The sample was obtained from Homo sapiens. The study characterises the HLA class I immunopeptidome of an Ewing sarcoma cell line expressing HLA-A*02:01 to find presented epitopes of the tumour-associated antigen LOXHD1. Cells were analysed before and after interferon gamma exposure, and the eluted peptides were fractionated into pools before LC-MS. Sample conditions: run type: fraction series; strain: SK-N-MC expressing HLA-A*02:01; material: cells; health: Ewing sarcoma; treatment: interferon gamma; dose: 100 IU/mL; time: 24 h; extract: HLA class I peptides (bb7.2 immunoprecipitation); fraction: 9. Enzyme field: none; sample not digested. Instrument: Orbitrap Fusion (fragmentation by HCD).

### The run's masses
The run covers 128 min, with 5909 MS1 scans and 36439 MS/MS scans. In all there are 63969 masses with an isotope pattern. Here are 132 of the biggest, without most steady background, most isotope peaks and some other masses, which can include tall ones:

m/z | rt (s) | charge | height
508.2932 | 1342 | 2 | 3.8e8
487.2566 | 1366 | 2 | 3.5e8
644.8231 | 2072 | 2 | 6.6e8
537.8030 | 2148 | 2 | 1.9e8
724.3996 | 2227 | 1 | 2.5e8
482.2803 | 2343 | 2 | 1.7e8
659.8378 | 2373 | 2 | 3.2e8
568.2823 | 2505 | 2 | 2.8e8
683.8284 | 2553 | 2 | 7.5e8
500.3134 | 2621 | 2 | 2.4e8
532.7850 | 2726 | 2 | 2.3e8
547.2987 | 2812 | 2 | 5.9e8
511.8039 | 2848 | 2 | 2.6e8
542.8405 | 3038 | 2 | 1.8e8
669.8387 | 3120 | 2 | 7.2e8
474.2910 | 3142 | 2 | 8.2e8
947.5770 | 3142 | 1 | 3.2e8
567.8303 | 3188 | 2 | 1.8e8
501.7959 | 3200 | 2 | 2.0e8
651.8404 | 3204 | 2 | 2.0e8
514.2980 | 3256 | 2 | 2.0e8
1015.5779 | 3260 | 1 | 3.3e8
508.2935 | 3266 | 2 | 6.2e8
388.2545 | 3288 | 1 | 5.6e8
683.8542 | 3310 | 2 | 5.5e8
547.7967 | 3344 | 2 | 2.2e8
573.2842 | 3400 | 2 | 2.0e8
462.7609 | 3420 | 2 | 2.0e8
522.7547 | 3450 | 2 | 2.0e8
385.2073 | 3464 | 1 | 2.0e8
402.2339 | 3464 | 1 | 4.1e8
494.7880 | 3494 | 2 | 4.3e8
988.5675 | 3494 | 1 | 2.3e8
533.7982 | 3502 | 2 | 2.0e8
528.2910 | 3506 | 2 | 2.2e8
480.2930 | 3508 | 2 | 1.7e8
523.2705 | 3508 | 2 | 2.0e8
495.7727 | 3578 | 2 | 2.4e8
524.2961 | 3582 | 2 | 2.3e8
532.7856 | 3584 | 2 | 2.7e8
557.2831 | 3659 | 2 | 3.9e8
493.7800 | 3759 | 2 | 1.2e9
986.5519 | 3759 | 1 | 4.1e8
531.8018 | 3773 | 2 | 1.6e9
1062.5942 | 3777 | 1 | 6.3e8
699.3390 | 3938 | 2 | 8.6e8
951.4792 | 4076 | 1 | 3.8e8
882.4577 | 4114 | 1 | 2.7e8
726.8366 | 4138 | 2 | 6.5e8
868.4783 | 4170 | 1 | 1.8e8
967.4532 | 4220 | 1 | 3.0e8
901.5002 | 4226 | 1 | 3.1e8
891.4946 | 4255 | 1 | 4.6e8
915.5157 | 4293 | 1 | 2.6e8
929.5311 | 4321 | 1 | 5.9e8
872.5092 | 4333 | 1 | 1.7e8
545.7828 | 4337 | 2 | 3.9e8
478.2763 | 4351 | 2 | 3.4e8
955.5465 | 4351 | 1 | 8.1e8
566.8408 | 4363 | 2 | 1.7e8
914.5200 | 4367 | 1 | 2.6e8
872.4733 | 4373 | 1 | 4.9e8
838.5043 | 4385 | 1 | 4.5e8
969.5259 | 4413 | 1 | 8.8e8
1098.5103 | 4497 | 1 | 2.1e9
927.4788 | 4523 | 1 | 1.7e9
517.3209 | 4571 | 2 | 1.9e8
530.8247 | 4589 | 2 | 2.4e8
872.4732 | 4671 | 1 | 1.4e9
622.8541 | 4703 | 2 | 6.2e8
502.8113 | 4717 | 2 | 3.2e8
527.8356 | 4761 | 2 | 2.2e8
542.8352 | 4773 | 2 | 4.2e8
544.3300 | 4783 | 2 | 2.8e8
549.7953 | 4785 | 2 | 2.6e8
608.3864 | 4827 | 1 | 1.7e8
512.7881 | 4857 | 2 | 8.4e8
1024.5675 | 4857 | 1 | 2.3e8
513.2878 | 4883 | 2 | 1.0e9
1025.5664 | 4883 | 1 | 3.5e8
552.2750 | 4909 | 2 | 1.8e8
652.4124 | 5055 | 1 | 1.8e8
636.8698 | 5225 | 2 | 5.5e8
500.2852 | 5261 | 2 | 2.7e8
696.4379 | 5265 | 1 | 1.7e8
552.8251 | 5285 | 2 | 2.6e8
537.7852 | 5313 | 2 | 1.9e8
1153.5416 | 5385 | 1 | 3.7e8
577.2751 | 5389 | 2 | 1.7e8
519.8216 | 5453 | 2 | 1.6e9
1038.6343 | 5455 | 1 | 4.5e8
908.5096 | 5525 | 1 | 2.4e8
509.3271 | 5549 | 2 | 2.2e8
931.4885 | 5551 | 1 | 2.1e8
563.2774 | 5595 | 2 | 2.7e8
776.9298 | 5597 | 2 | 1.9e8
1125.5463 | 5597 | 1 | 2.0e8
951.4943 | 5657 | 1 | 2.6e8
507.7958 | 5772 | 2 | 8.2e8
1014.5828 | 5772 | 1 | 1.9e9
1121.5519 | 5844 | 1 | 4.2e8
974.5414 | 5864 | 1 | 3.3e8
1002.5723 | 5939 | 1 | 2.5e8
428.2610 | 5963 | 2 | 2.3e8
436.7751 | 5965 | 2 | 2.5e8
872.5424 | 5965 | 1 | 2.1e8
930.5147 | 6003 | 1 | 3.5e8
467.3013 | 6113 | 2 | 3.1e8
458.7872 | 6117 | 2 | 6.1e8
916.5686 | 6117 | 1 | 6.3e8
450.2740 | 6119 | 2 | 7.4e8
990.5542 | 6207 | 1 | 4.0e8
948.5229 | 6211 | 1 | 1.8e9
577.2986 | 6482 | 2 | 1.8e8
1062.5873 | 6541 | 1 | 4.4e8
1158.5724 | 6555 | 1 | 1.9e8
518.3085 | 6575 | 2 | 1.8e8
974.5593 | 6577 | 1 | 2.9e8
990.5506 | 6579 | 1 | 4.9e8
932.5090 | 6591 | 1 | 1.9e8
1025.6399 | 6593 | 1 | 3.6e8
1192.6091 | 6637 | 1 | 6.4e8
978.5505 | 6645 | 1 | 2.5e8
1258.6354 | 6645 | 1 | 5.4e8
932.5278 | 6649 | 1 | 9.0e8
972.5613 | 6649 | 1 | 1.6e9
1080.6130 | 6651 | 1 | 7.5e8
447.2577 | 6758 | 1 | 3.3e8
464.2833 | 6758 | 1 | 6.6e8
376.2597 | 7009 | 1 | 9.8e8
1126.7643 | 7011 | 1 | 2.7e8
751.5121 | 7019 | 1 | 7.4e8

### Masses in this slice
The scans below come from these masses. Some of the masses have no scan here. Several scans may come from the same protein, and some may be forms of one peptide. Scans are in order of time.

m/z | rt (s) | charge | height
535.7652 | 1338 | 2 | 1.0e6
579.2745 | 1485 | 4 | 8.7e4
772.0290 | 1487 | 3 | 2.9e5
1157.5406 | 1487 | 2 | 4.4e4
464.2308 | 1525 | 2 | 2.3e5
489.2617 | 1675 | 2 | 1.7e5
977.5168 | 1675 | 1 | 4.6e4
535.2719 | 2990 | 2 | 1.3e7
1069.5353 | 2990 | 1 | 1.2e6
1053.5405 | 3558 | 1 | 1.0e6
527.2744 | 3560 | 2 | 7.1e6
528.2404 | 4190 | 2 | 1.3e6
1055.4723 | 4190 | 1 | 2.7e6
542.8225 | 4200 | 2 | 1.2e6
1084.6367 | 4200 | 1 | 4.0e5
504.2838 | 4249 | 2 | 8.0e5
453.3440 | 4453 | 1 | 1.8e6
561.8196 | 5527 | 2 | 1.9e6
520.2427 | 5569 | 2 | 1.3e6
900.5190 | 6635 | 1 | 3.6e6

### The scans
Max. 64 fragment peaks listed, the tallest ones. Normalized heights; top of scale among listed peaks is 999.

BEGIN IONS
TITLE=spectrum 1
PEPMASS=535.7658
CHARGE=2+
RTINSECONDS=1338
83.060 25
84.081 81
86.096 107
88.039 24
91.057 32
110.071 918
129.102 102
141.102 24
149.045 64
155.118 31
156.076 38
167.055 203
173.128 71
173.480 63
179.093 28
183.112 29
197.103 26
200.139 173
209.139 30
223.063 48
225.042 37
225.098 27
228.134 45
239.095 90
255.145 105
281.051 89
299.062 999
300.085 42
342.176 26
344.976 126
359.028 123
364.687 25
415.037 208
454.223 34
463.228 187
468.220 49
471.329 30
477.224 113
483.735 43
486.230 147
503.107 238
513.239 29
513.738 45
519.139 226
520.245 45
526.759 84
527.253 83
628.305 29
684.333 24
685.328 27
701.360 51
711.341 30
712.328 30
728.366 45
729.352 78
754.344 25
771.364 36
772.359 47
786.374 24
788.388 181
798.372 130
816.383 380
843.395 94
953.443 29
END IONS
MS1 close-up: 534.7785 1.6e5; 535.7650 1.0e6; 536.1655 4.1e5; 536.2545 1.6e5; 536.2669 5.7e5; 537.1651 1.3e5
Labelled peaks:
| m/z | ion |
|---|---|
| 110.071 | H immonium |
| 816.383 | b7 |
| 788.388 | a7 |
| 200.139 | a2 |
| 798.372 | b7-H2O |
| 477.224 | b8²⁺ |
| 86.096 | L/I immonium |
| 255.145 | y2 |
| 843.395 | y7 |
| 526.759 | p-H2O²⁺ |
| 527.253 | p-NH3²⁺ |
| 729.352 | b6 |
| 701.360 | a6 |
| 468.220 | b8-H2O²⁺ |
| 228.134 | b2 |
| 728.366 | y6 |
| 712.328 | b6-NH3 |
| 711.341 | b6-H2O |
| 628.305 | b5 |
| 953.443 | b8 |
| 342.176 | y3 |
| 364.687 | y6²⁺ |
| 88.039 | D immonium |
Leading candidate: NIDRETSHV, 99%

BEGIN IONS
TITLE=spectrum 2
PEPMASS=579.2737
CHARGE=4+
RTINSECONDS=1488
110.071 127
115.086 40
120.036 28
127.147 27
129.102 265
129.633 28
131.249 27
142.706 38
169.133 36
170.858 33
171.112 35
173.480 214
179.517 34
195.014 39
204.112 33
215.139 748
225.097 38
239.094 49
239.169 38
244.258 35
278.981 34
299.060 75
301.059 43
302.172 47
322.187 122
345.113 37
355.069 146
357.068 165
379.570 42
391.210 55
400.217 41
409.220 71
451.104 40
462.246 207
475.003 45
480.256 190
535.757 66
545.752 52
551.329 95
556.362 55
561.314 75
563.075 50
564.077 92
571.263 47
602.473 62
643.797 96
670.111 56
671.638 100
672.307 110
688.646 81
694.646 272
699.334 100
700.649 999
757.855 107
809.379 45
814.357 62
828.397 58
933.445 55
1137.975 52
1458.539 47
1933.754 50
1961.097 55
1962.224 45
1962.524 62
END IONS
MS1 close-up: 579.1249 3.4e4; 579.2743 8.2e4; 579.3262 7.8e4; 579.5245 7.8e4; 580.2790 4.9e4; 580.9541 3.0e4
Labelled peaks:
| m/z | ion |
|---|---|
| 700.649 | b20³⁺ |
| 215.139 | y2 |
| 672.307 | b13²⁺ |
| 671.638 | b19³⁺ |
| 699.334 | b7 |
| 643.797 | b12²⁺ |
| 535.757 | b10²⁺ |
| 302.172 | y3 |
| 809.379 | b8-H2O |
| 400.217 | b4 |
Leading candidate: KAAESPDQKDTDGGPKEEESPV, 90%

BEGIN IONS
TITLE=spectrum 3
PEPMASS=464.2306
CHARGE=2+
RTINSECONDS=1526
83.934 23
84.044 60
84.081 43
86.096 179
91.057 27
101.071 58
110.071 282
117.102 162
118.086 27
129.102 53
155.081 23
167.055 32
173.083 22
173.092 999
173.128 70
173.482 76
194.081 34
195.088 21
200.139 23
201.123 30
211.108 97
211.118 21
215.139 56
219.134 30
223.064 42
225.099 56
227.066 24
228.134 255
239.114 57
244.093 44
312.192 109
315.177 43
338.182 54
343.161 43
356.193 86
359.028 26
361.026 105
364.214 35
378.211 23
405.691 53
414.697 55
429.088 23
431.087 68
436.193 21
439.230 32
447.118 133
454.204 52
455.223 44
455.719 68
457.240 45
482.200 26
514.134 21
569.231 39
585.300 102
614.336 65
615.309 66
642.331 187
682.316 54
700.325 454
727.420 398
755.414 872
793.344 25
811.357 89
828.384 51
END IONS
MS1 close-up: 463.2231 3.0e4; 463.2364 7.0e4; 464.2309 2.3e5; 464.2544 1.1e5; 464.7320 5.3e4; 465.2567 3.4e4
Labelled peaks:
| m/z | ion |
|---|---|
| 700.325 | y7 |
| 110.071 | H immonium |
| 228.134 | b2 |
| 86.096 | L/I immonium |
| 585.300 | y6 |
| 211.108 | b2-NH3 |
| 811.357 | y8-NH3 |
| 356.193 | y3 |
| 455.719 | p-NH3²⁺ |
| 84.044 | Q-NH3 immonium |
| 101.071 | Q immonium |
| 414.697 | y8²⁺ |
| 682.316 | y7-H2O |
| 338.182 | y3-H2O |
| 405.691 | y8-H2O²⁺ |
| 828.384 | y8 |
| 457.240 | y4 |
| 455.223 | p-H2O²⁺ |
| 244.093 | internal DGA |
| 343.161 | b3 |
| 439.230 | y4-H2O |
| 201.123 | y2-H2O |
| 219.134 | y2 |
| 200.139 | a2 |
Leading candidate: VQDGATHSL, 99%

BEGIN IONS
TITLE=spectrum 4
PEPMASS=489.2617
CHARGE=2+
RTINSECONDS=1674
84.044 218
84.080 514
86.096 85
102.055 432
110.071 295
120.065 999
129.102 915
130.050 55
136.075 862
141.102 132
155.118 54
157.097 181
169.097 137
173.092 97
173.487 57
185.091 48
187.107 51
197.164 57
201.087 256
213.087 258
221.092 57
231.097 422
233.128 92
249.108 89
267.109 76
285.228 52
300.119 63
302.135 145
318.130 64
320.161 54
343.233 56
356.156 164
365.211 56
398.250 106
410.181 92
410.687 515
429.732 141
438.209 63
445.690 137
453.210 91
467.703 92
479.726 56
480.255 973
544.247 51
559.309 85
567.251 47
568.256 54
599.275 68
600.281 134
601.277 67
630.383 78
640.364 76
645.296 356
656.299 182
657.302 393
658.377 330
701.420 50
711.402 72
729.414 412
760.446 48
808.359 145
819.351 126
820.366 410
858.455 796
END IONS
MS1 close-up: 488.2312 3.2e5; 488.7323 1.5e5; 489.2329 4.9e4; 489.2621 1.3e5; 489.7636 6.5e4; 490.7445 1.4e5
Labelled peaks:
| m/z | ion |
|---|---|
| 120.065 | y1 |
| 480.255 | p-H2O²⁺ |
| 858.455 | b8 |
| 84.080 | K-NH3 immonium |
| 102.055 | y1-H2O |
| 231.097 | y2-H2O |
| 729.414 | b7 |
| 658.377 | b6 |
| 84.044 | E-H2O immonium |
| 302.135 | y3-H2O |
| 429.732 | b8²⁺ |
| 249.108 | y2 |
| 86.096 | L/I immonium |
| 559.309 | b5 |
| 630.383 | a6 |
| 640.364 | b6-H2O |
| 711.402 | b7-H2O |
| 318.130 | internal TES |
| 300.119 | internal TES-H2O |
| 343.233 | b3 |
| 365.211 | b7²⁺ |
| 701.420 | a7 |
Leading candidate: KITESVAET, 99%

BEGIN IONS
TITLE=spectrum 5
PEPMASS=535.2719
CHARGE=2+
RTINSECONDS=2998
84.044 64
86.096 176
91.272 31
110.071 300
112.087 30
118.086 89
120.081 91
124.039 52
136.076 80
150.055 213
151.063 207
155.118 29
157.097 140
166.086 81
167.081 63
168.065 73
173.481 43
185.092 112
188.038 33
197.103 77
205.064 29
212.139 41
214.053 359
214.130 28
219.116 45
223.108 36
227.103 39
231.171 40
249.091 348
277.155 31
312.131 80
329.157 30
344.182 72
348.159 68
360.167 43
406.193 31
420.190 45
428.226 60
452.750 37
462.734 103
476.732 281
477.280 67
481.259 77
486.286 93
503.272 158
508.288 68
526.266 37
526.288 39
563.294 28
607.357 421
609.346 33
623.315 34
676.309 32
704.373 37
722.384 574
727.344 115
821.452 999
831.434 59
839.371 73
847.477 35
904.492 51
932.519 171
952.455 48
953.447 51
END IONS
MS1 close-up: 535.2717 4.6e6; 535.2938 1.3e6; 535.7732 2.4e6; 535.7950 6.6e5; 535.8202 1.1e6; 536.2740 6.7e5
Labelled peaks:
| m/z | ion |
|---|---|
| 821.452 | y7 |
| 722.384 | y6 |
| 607.357 | y5 |
| 249.091 | b2 |
| 476.732 | b8²⁺ |
| 86.096 | L/I immonium |
| 503.272 | p-CH4SO²⁺ |
| 185.092 | b2-CH4SO |
| 118.086 | y1 |
| 136.076 | Y immonium |
| 839.371 | b7 |
| 348.159 | b3 |
| 428.226 | internal VDGR |
| 904.492 | y8-CH4SO |
| 952.455 | b8 |
| 420.190 | b7²⁺ |
| 231.171 | y2 |
| 526.266 | p-H2O²⁺ |
| 704.373 | y6-H2O |
| 676.309 | b6 |
| 277.155 | internal YL |
| 112.087 | R-NH3 immonium |
| 329.157 | internal DGR |
| 214.130 | internal GR |
Leading candidate: TM[Oxidation]VDGRYLV, 99%

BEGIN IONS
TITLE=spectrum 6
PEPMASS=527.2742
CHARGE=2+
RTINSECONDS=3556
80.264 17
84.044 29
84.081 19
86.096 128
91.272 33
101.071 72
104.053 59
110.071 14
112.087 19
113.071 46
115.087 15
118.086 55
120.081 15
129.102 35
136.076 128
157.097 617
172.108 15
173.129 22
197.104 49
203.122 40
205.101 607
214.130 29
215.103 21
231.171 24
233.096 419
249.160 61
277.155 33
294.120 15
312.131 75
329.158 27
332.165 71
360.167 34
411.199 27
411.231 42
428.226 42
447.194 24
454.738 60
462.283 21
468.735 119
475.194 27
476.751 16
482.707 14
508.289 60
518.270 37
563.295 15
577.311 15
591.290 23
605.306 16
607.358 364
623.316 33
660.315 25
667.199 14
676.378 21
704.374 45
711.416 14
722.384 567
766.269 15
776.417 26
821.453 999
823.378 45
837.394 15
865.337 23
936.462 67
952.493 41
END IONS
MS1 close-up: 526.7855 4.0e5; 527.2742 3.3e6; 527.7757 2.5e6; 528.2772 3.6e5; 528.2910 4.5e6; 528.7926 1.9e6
Against scan 5, the neutral mass is about 16.00 Da lighter. The peaks in common include scan 5's y1, y2, y5, y6 and y7. Moved by the same mass: that scan's b2 to 233.096, b3 to 332.165, b6 to 660.315, b7 to 823.378, b8 to 936.462.
Labelled peaks:
| m/z | ion |
|---|---|
| 821.453 | y7 |
| 205.101 | a2 |
| 722.384 | y6 |
| 233.096 | b2 |
| 607.358 | y5 |
| 86.096 | L/I immonium |
| 136.076 | Y immonium |
| 468.735 | b8²⁺ |
| 332.165 | b3 |
| 936.462 | b8 |
| 249.160 | internal YL-CO |
| 104.053 | M immonium |
| 118.086 | y1 |
| 704.374 | y6-H2O |
| 823.378 | b7 |
| 428.226 | internal VDGR |
| 411.231 | y7²⁺ |
| 952.493 | y8 |
| 518.270 | p-H2O²⁺ |
| 277.155 | internal YL |
| 214.130 | internal GR |
| 329.158 | internal DGR |
| 660.315 | b6 |
| 231.171 | y2 |
| 447.194 | b4 |
| 215.103 | internal VD |
| 112.087 | R-NH3 immonium |
| 476.751 | y8²⁺ |
Leading candidate: TMVDGRYLV, 99%

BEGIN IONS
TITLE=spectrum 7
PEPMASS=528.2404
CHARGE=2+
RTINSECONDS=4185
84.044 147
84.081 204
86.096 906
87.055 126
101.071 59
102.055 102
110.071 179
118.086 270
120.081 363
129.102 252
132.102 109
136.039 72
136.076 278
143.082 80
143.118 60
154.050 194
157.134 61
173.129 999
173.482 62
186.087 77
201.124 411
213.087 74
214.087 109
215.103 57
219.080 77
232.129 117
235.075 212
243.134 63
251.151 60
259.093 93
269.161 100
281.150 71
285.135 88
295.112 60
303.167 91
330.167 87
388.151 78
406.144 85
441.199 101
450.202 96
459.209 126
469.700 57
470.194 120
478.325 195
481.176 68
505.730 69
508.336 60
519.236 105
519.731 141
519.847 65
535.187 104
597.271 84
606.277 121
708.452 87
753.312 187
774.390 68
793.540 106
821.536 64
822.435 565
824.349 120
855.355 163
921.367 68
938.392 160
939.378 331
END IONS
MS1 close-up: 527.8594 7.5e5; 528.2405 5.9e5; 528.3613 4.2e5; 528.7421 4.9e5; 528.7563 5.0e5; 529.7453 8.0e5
Labelled peaks:
| m/z | ion |
|---|---|
| 173.129 | a2 |
| 86.096 | L/I immonium |
| 201.124 | b2 |
| 120.081 | F immonium |
| 118.086 | y1 |
| 753.312 | b6 |
| 855.355 | y7 |
| 938.392 | b8 |
| 84.044 | E-H2O immonium |
| 519.731 | p-NH3²⁺ |
| 87.055 | N immonium |
| 459.209 | b4 |
| 606.277 | b5 |
| 824.349 | b7 |
| 232.129 | y2 |
| 519.236 | p-H2O²⁺ |
| 102.055 | E immonium |
| 441.199 | b4-H2O |
| 450.202 | y4 |
| 259.093 | internal EE |
| 303.167 | y3 |
| 330.167 | b3 |
| 597.271 | y5 |
| 186.087 | internal AN |
| 219.080 | internal M[Oxidation]A |
| 921.367 | b8-NH3 |
| 243.134 | internal LE |
| 295.112 | internal FM[Oxidation] |
| 215.103 | y2-NH3 |
Leading candidate: SLEEFM[Oxidation]ANV, 99%

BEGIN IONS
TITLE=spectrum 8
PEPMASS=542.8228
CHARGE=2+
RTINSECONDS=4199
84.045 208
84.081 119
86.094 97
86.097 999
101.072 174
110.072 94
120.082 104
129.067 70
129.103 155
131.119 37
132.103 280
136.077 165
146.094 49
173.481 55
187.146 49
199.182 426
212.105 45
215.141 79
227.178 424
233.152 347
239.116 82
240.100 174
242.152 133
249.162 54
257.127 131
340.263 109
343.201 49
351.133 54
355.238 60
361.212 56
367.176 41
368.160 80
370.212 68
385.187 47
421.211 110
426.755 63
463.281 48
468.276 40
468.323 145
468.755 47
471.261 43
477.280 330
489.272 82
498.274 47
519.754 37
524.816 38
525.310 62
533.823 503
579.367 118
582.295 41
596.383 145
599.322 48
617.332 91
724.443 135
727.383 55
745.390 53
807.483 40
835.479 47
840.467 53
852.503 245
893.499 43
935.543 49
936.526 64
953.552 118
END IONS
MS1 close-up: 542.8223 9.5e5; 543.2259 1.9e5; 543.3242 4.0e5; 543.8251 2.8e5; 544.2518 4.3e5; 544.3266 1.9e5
Labelled peaks:
| m/z | ion |
|---|---|
| 86.097 | L/I immonium |
| 533.823 | p-H2O²⁺ |
| 199.182 | a2 |
| 227.178 | b2 |
| 233.152 | y2 |
| 132.103 | y1 |
| 852.503 | b7 |
| 84.045 | Q-NH3 immonium |
| 101.072 | Q immonium |
| 468.323 | b4 |
| 596.383 | b5 |
| 724.443 | b6 |
| 242.152 | internal LQ |
| 257.127 | internal QQ |
| 953.552 | b8 |
| 340.263 | b3 |
| 617.332 | y5 |
| 489.272 | y4 |
| 215.141 | y2-H2O |
| 370.212 | internal LQQ |
| 936.526 | b8-NH3 |
| 355.238 | internal LLQ |
| 361.212 | y3 |
| 727.383 | y6-H2O |
| 745.390 | y6 |
| 840.467 | y7-H2O |
| 935.543 | b8-H2O |
| 343.201 | y3-H2O |
| 599.322 | y5-H2O |
| 385.187 | internal QQQ |
| 498.274 | internal LQQQ |
| 835.479 | b7-NH3 |
| 471.261 | y4-H2O |
Leading candidate: LLLQQQQTL, 99%

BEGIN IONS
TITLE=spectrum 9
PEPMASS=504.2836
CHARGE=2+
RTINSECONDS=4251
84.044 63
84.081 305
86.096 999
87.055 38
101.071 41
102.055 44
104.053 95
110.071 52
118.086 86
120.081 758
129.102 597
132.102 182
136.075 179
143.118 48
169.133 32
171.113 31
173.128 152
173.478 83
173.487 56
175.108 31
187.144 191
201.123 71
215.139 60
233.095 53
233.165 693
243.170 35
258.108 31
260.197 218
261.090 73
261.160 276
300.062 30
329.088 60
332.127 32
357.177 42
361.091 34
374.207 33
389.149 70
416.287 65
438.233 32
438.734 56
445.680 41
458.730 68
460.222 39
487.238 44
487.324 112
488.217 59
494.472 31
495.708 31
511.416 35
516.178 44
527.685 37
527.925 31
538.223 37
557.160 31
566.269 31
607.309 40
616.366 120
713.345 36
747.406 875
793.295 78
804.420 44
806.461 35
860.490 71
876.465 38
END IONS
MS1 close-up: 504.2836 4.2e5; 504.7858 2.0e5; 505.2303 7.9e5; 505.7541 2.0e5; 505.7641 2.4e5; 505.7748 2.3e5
Labelled peaks:
| m/z | ion |
|---|---|
| 86.096 | L/I immonium |
| 747.406 | y7 |
| 120.081 | F immonium |
| 233.165 | a2 |
| 84.081 | K-NH3 immonium |
| 261.160 | b2 |
| 260.197 | y2 |
| 132.102 | y1 |
| 616.366 | y6 |
| 487.324 | y5 |
| 104.053 | M immonium |
| 261.090 | internal ME |
| 860.490 | y8 |
| 389.149 | internal MEAG |
| 416.287 | y4 |
| 84.044 | E-H2O immonium |
| 438.734 | b8²⁺ |
| 233.095 | internal ME-CO |
| 102.055 | E immonium |
| 357.177 | internal EAGV |
| 876.465 | b8 |
| 243.170 | y2-NH3 |
| 374.207 | y7²⁺ |
| 332.127 | internal MEA |
| 258.108 | internal EAG |
Leading candidate: FIMEAGVKL, 99%

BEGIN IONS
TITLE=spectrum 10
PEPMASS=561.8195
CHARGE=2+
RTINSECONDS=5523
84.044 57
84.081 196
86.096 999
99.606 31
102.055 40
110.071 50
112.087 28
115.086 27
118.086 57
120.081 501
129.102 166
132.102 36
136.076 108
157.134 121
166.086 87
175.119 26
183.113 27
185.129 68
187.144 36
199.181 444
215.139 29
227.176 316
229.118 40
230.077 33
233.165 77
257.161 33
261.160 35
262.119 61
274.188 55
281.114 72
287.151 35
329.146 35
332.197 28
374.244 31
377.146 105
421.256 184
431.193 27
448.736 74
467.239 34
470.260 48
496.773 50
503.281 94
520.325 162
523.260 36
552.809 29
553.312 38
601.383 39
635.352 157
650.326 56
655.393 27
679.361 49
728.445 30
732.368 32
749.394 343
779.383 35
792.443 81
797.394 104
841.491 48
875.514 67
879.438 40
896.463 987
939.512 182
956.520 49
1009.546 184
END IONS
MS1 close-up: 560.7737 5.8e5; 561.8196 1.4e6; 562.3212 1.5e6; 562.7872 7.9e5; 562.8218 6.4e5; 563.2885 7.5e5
Labelled peaks:
| m/z | ion |
|---|---|
| 86.096 | L/I immonium |
| 896.463 | y7 |
| 120.081 | F immonium |
| 199.181 | a2 |
| 749.394 | y6 |
| 227.176 | b2 |
| 1009.546 | y8 |
| 421.256 | y3 |
| 520.325 | y4 |
| 635.352 | y5 |
| 377.146 | internal FND |
| 503.281 | b8²⁺ |
| 233.165 | internal LF-CO |
| 448.736 | y7²⁺ |
| 262.119 | internal FN |
| 118.086 | y1 |
| 274.188 | y2 |
| 879.438 | y7-NH3 |
| 553.312 | p-H2O²⁺ iso1 |
| 261.160 | internal LF |
| 329.146 | internal NDV |
| 257.161 | y2-NH3 |
| 230.077 | internal ND |
| 732.368 | y6-NH3 |
| 374.244 | b3 |
| 552.809 | p-H2O²⁺ |
| 112.087 | R-NH3 immonium |
Leading candidate: ILFNDVFRV, 99%
Apparently also in the isolation window: ALFIRPFM[Oxidation]L/2 at m/z 562.32, with y1 132.102, b2 185.129, b3 332.197, y4 523.260, b5 601.383, y5 679.361, y6 792.443, y7 939.512

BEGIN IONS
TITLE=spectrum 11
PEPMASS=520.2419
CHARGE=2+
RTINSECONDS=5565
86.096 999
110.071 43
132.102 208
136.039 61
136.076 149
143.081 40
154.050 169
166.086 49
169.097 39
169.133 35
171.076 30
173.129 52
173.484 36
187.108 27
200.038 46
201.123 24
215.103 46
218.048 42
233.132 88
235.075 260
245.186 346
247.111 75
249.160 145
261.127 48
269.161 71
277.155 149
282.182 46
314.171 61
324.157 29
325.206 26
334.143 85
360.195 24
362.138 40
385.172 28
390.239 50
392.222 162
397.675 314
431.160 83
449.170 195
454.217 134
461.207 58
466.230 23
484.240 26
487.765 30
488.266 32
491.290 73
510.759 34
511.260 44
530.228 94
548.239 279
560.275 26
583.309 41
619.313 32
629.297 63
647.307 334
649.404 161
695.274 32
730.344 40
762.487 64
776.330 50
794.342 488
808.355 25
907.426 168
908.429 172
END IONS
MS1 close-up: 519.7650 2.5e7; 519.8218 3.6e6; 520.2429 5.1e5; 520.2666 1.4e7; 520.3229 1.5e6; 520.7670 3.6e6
Labelled peaks:
| m/z | ion |
|---|---|
| 86.096 | L/I immonium |
| 173.129 | a2 |
| 215.103 | y2-NH3 |
| 808.355 | b7 |
| 201.123 | b2 |
Leading candidate: SLEEFMANV, 65% or none of these, 35%

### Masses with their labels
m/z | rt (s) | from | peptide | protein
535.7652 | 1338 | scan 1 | NIDRETSHV | MAEA
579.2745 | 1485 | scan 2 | KAAESPDQKDTDGGPKEEESPV | SLC16A1
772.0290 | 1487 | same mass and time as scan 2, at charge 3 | KAAESPDQKDTDGGPKEEESPV | SLC16A1
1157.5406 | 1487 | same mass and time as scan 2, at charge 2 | KAAESPDQKDTDGGPKEEESPV | SLC16A1
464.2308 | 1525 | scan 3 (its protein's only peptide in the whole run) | VQDGATHSL | KIF24 (rests on one peptide)
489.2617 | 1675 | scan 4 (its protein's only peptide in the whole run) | KITESVAET | SYAP1 (rests on one peptide)
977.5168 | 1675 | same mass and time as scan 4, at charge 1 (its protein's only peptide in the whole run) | KITESVAET | SYAP1 (rests on one peptide)
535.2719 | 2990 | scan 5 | TM[Oxidation]VDGRYLV | TRIM56
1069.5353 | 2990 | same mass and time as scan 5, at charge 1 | TM[Oxidation]VDGRYLV | TRIM56
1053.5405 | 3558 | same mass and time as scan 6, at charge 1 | TMVDGRYLV | TRIM56
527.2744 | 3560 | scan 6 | TMVDGRYLV | TRIM56
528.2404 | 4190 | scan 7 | SLEEFM[Oxidation]ANV | XPO4
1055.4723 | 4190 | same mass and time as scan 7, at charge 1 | SLEEFM[Oxidation]ANV | XPO4
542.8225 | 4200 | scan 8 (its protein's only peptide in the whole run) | LLLQQQQTL | RBM27 (rests on one peptide)
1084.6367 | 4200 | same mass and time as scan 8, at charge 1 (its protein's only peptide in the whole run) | LLLQQQQTL | RBM27 (rests on one peptide)
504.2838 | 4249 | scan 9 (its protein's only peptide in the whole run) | FIMEAGVKL | CCNQ (rests on one peptide)
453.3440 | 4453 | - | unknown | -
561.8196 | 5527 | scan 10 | ILFNDVFRV | WWC2
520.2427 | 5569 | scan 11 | SLEEFMANV (uncertain) | XPO4, if the peptide is right
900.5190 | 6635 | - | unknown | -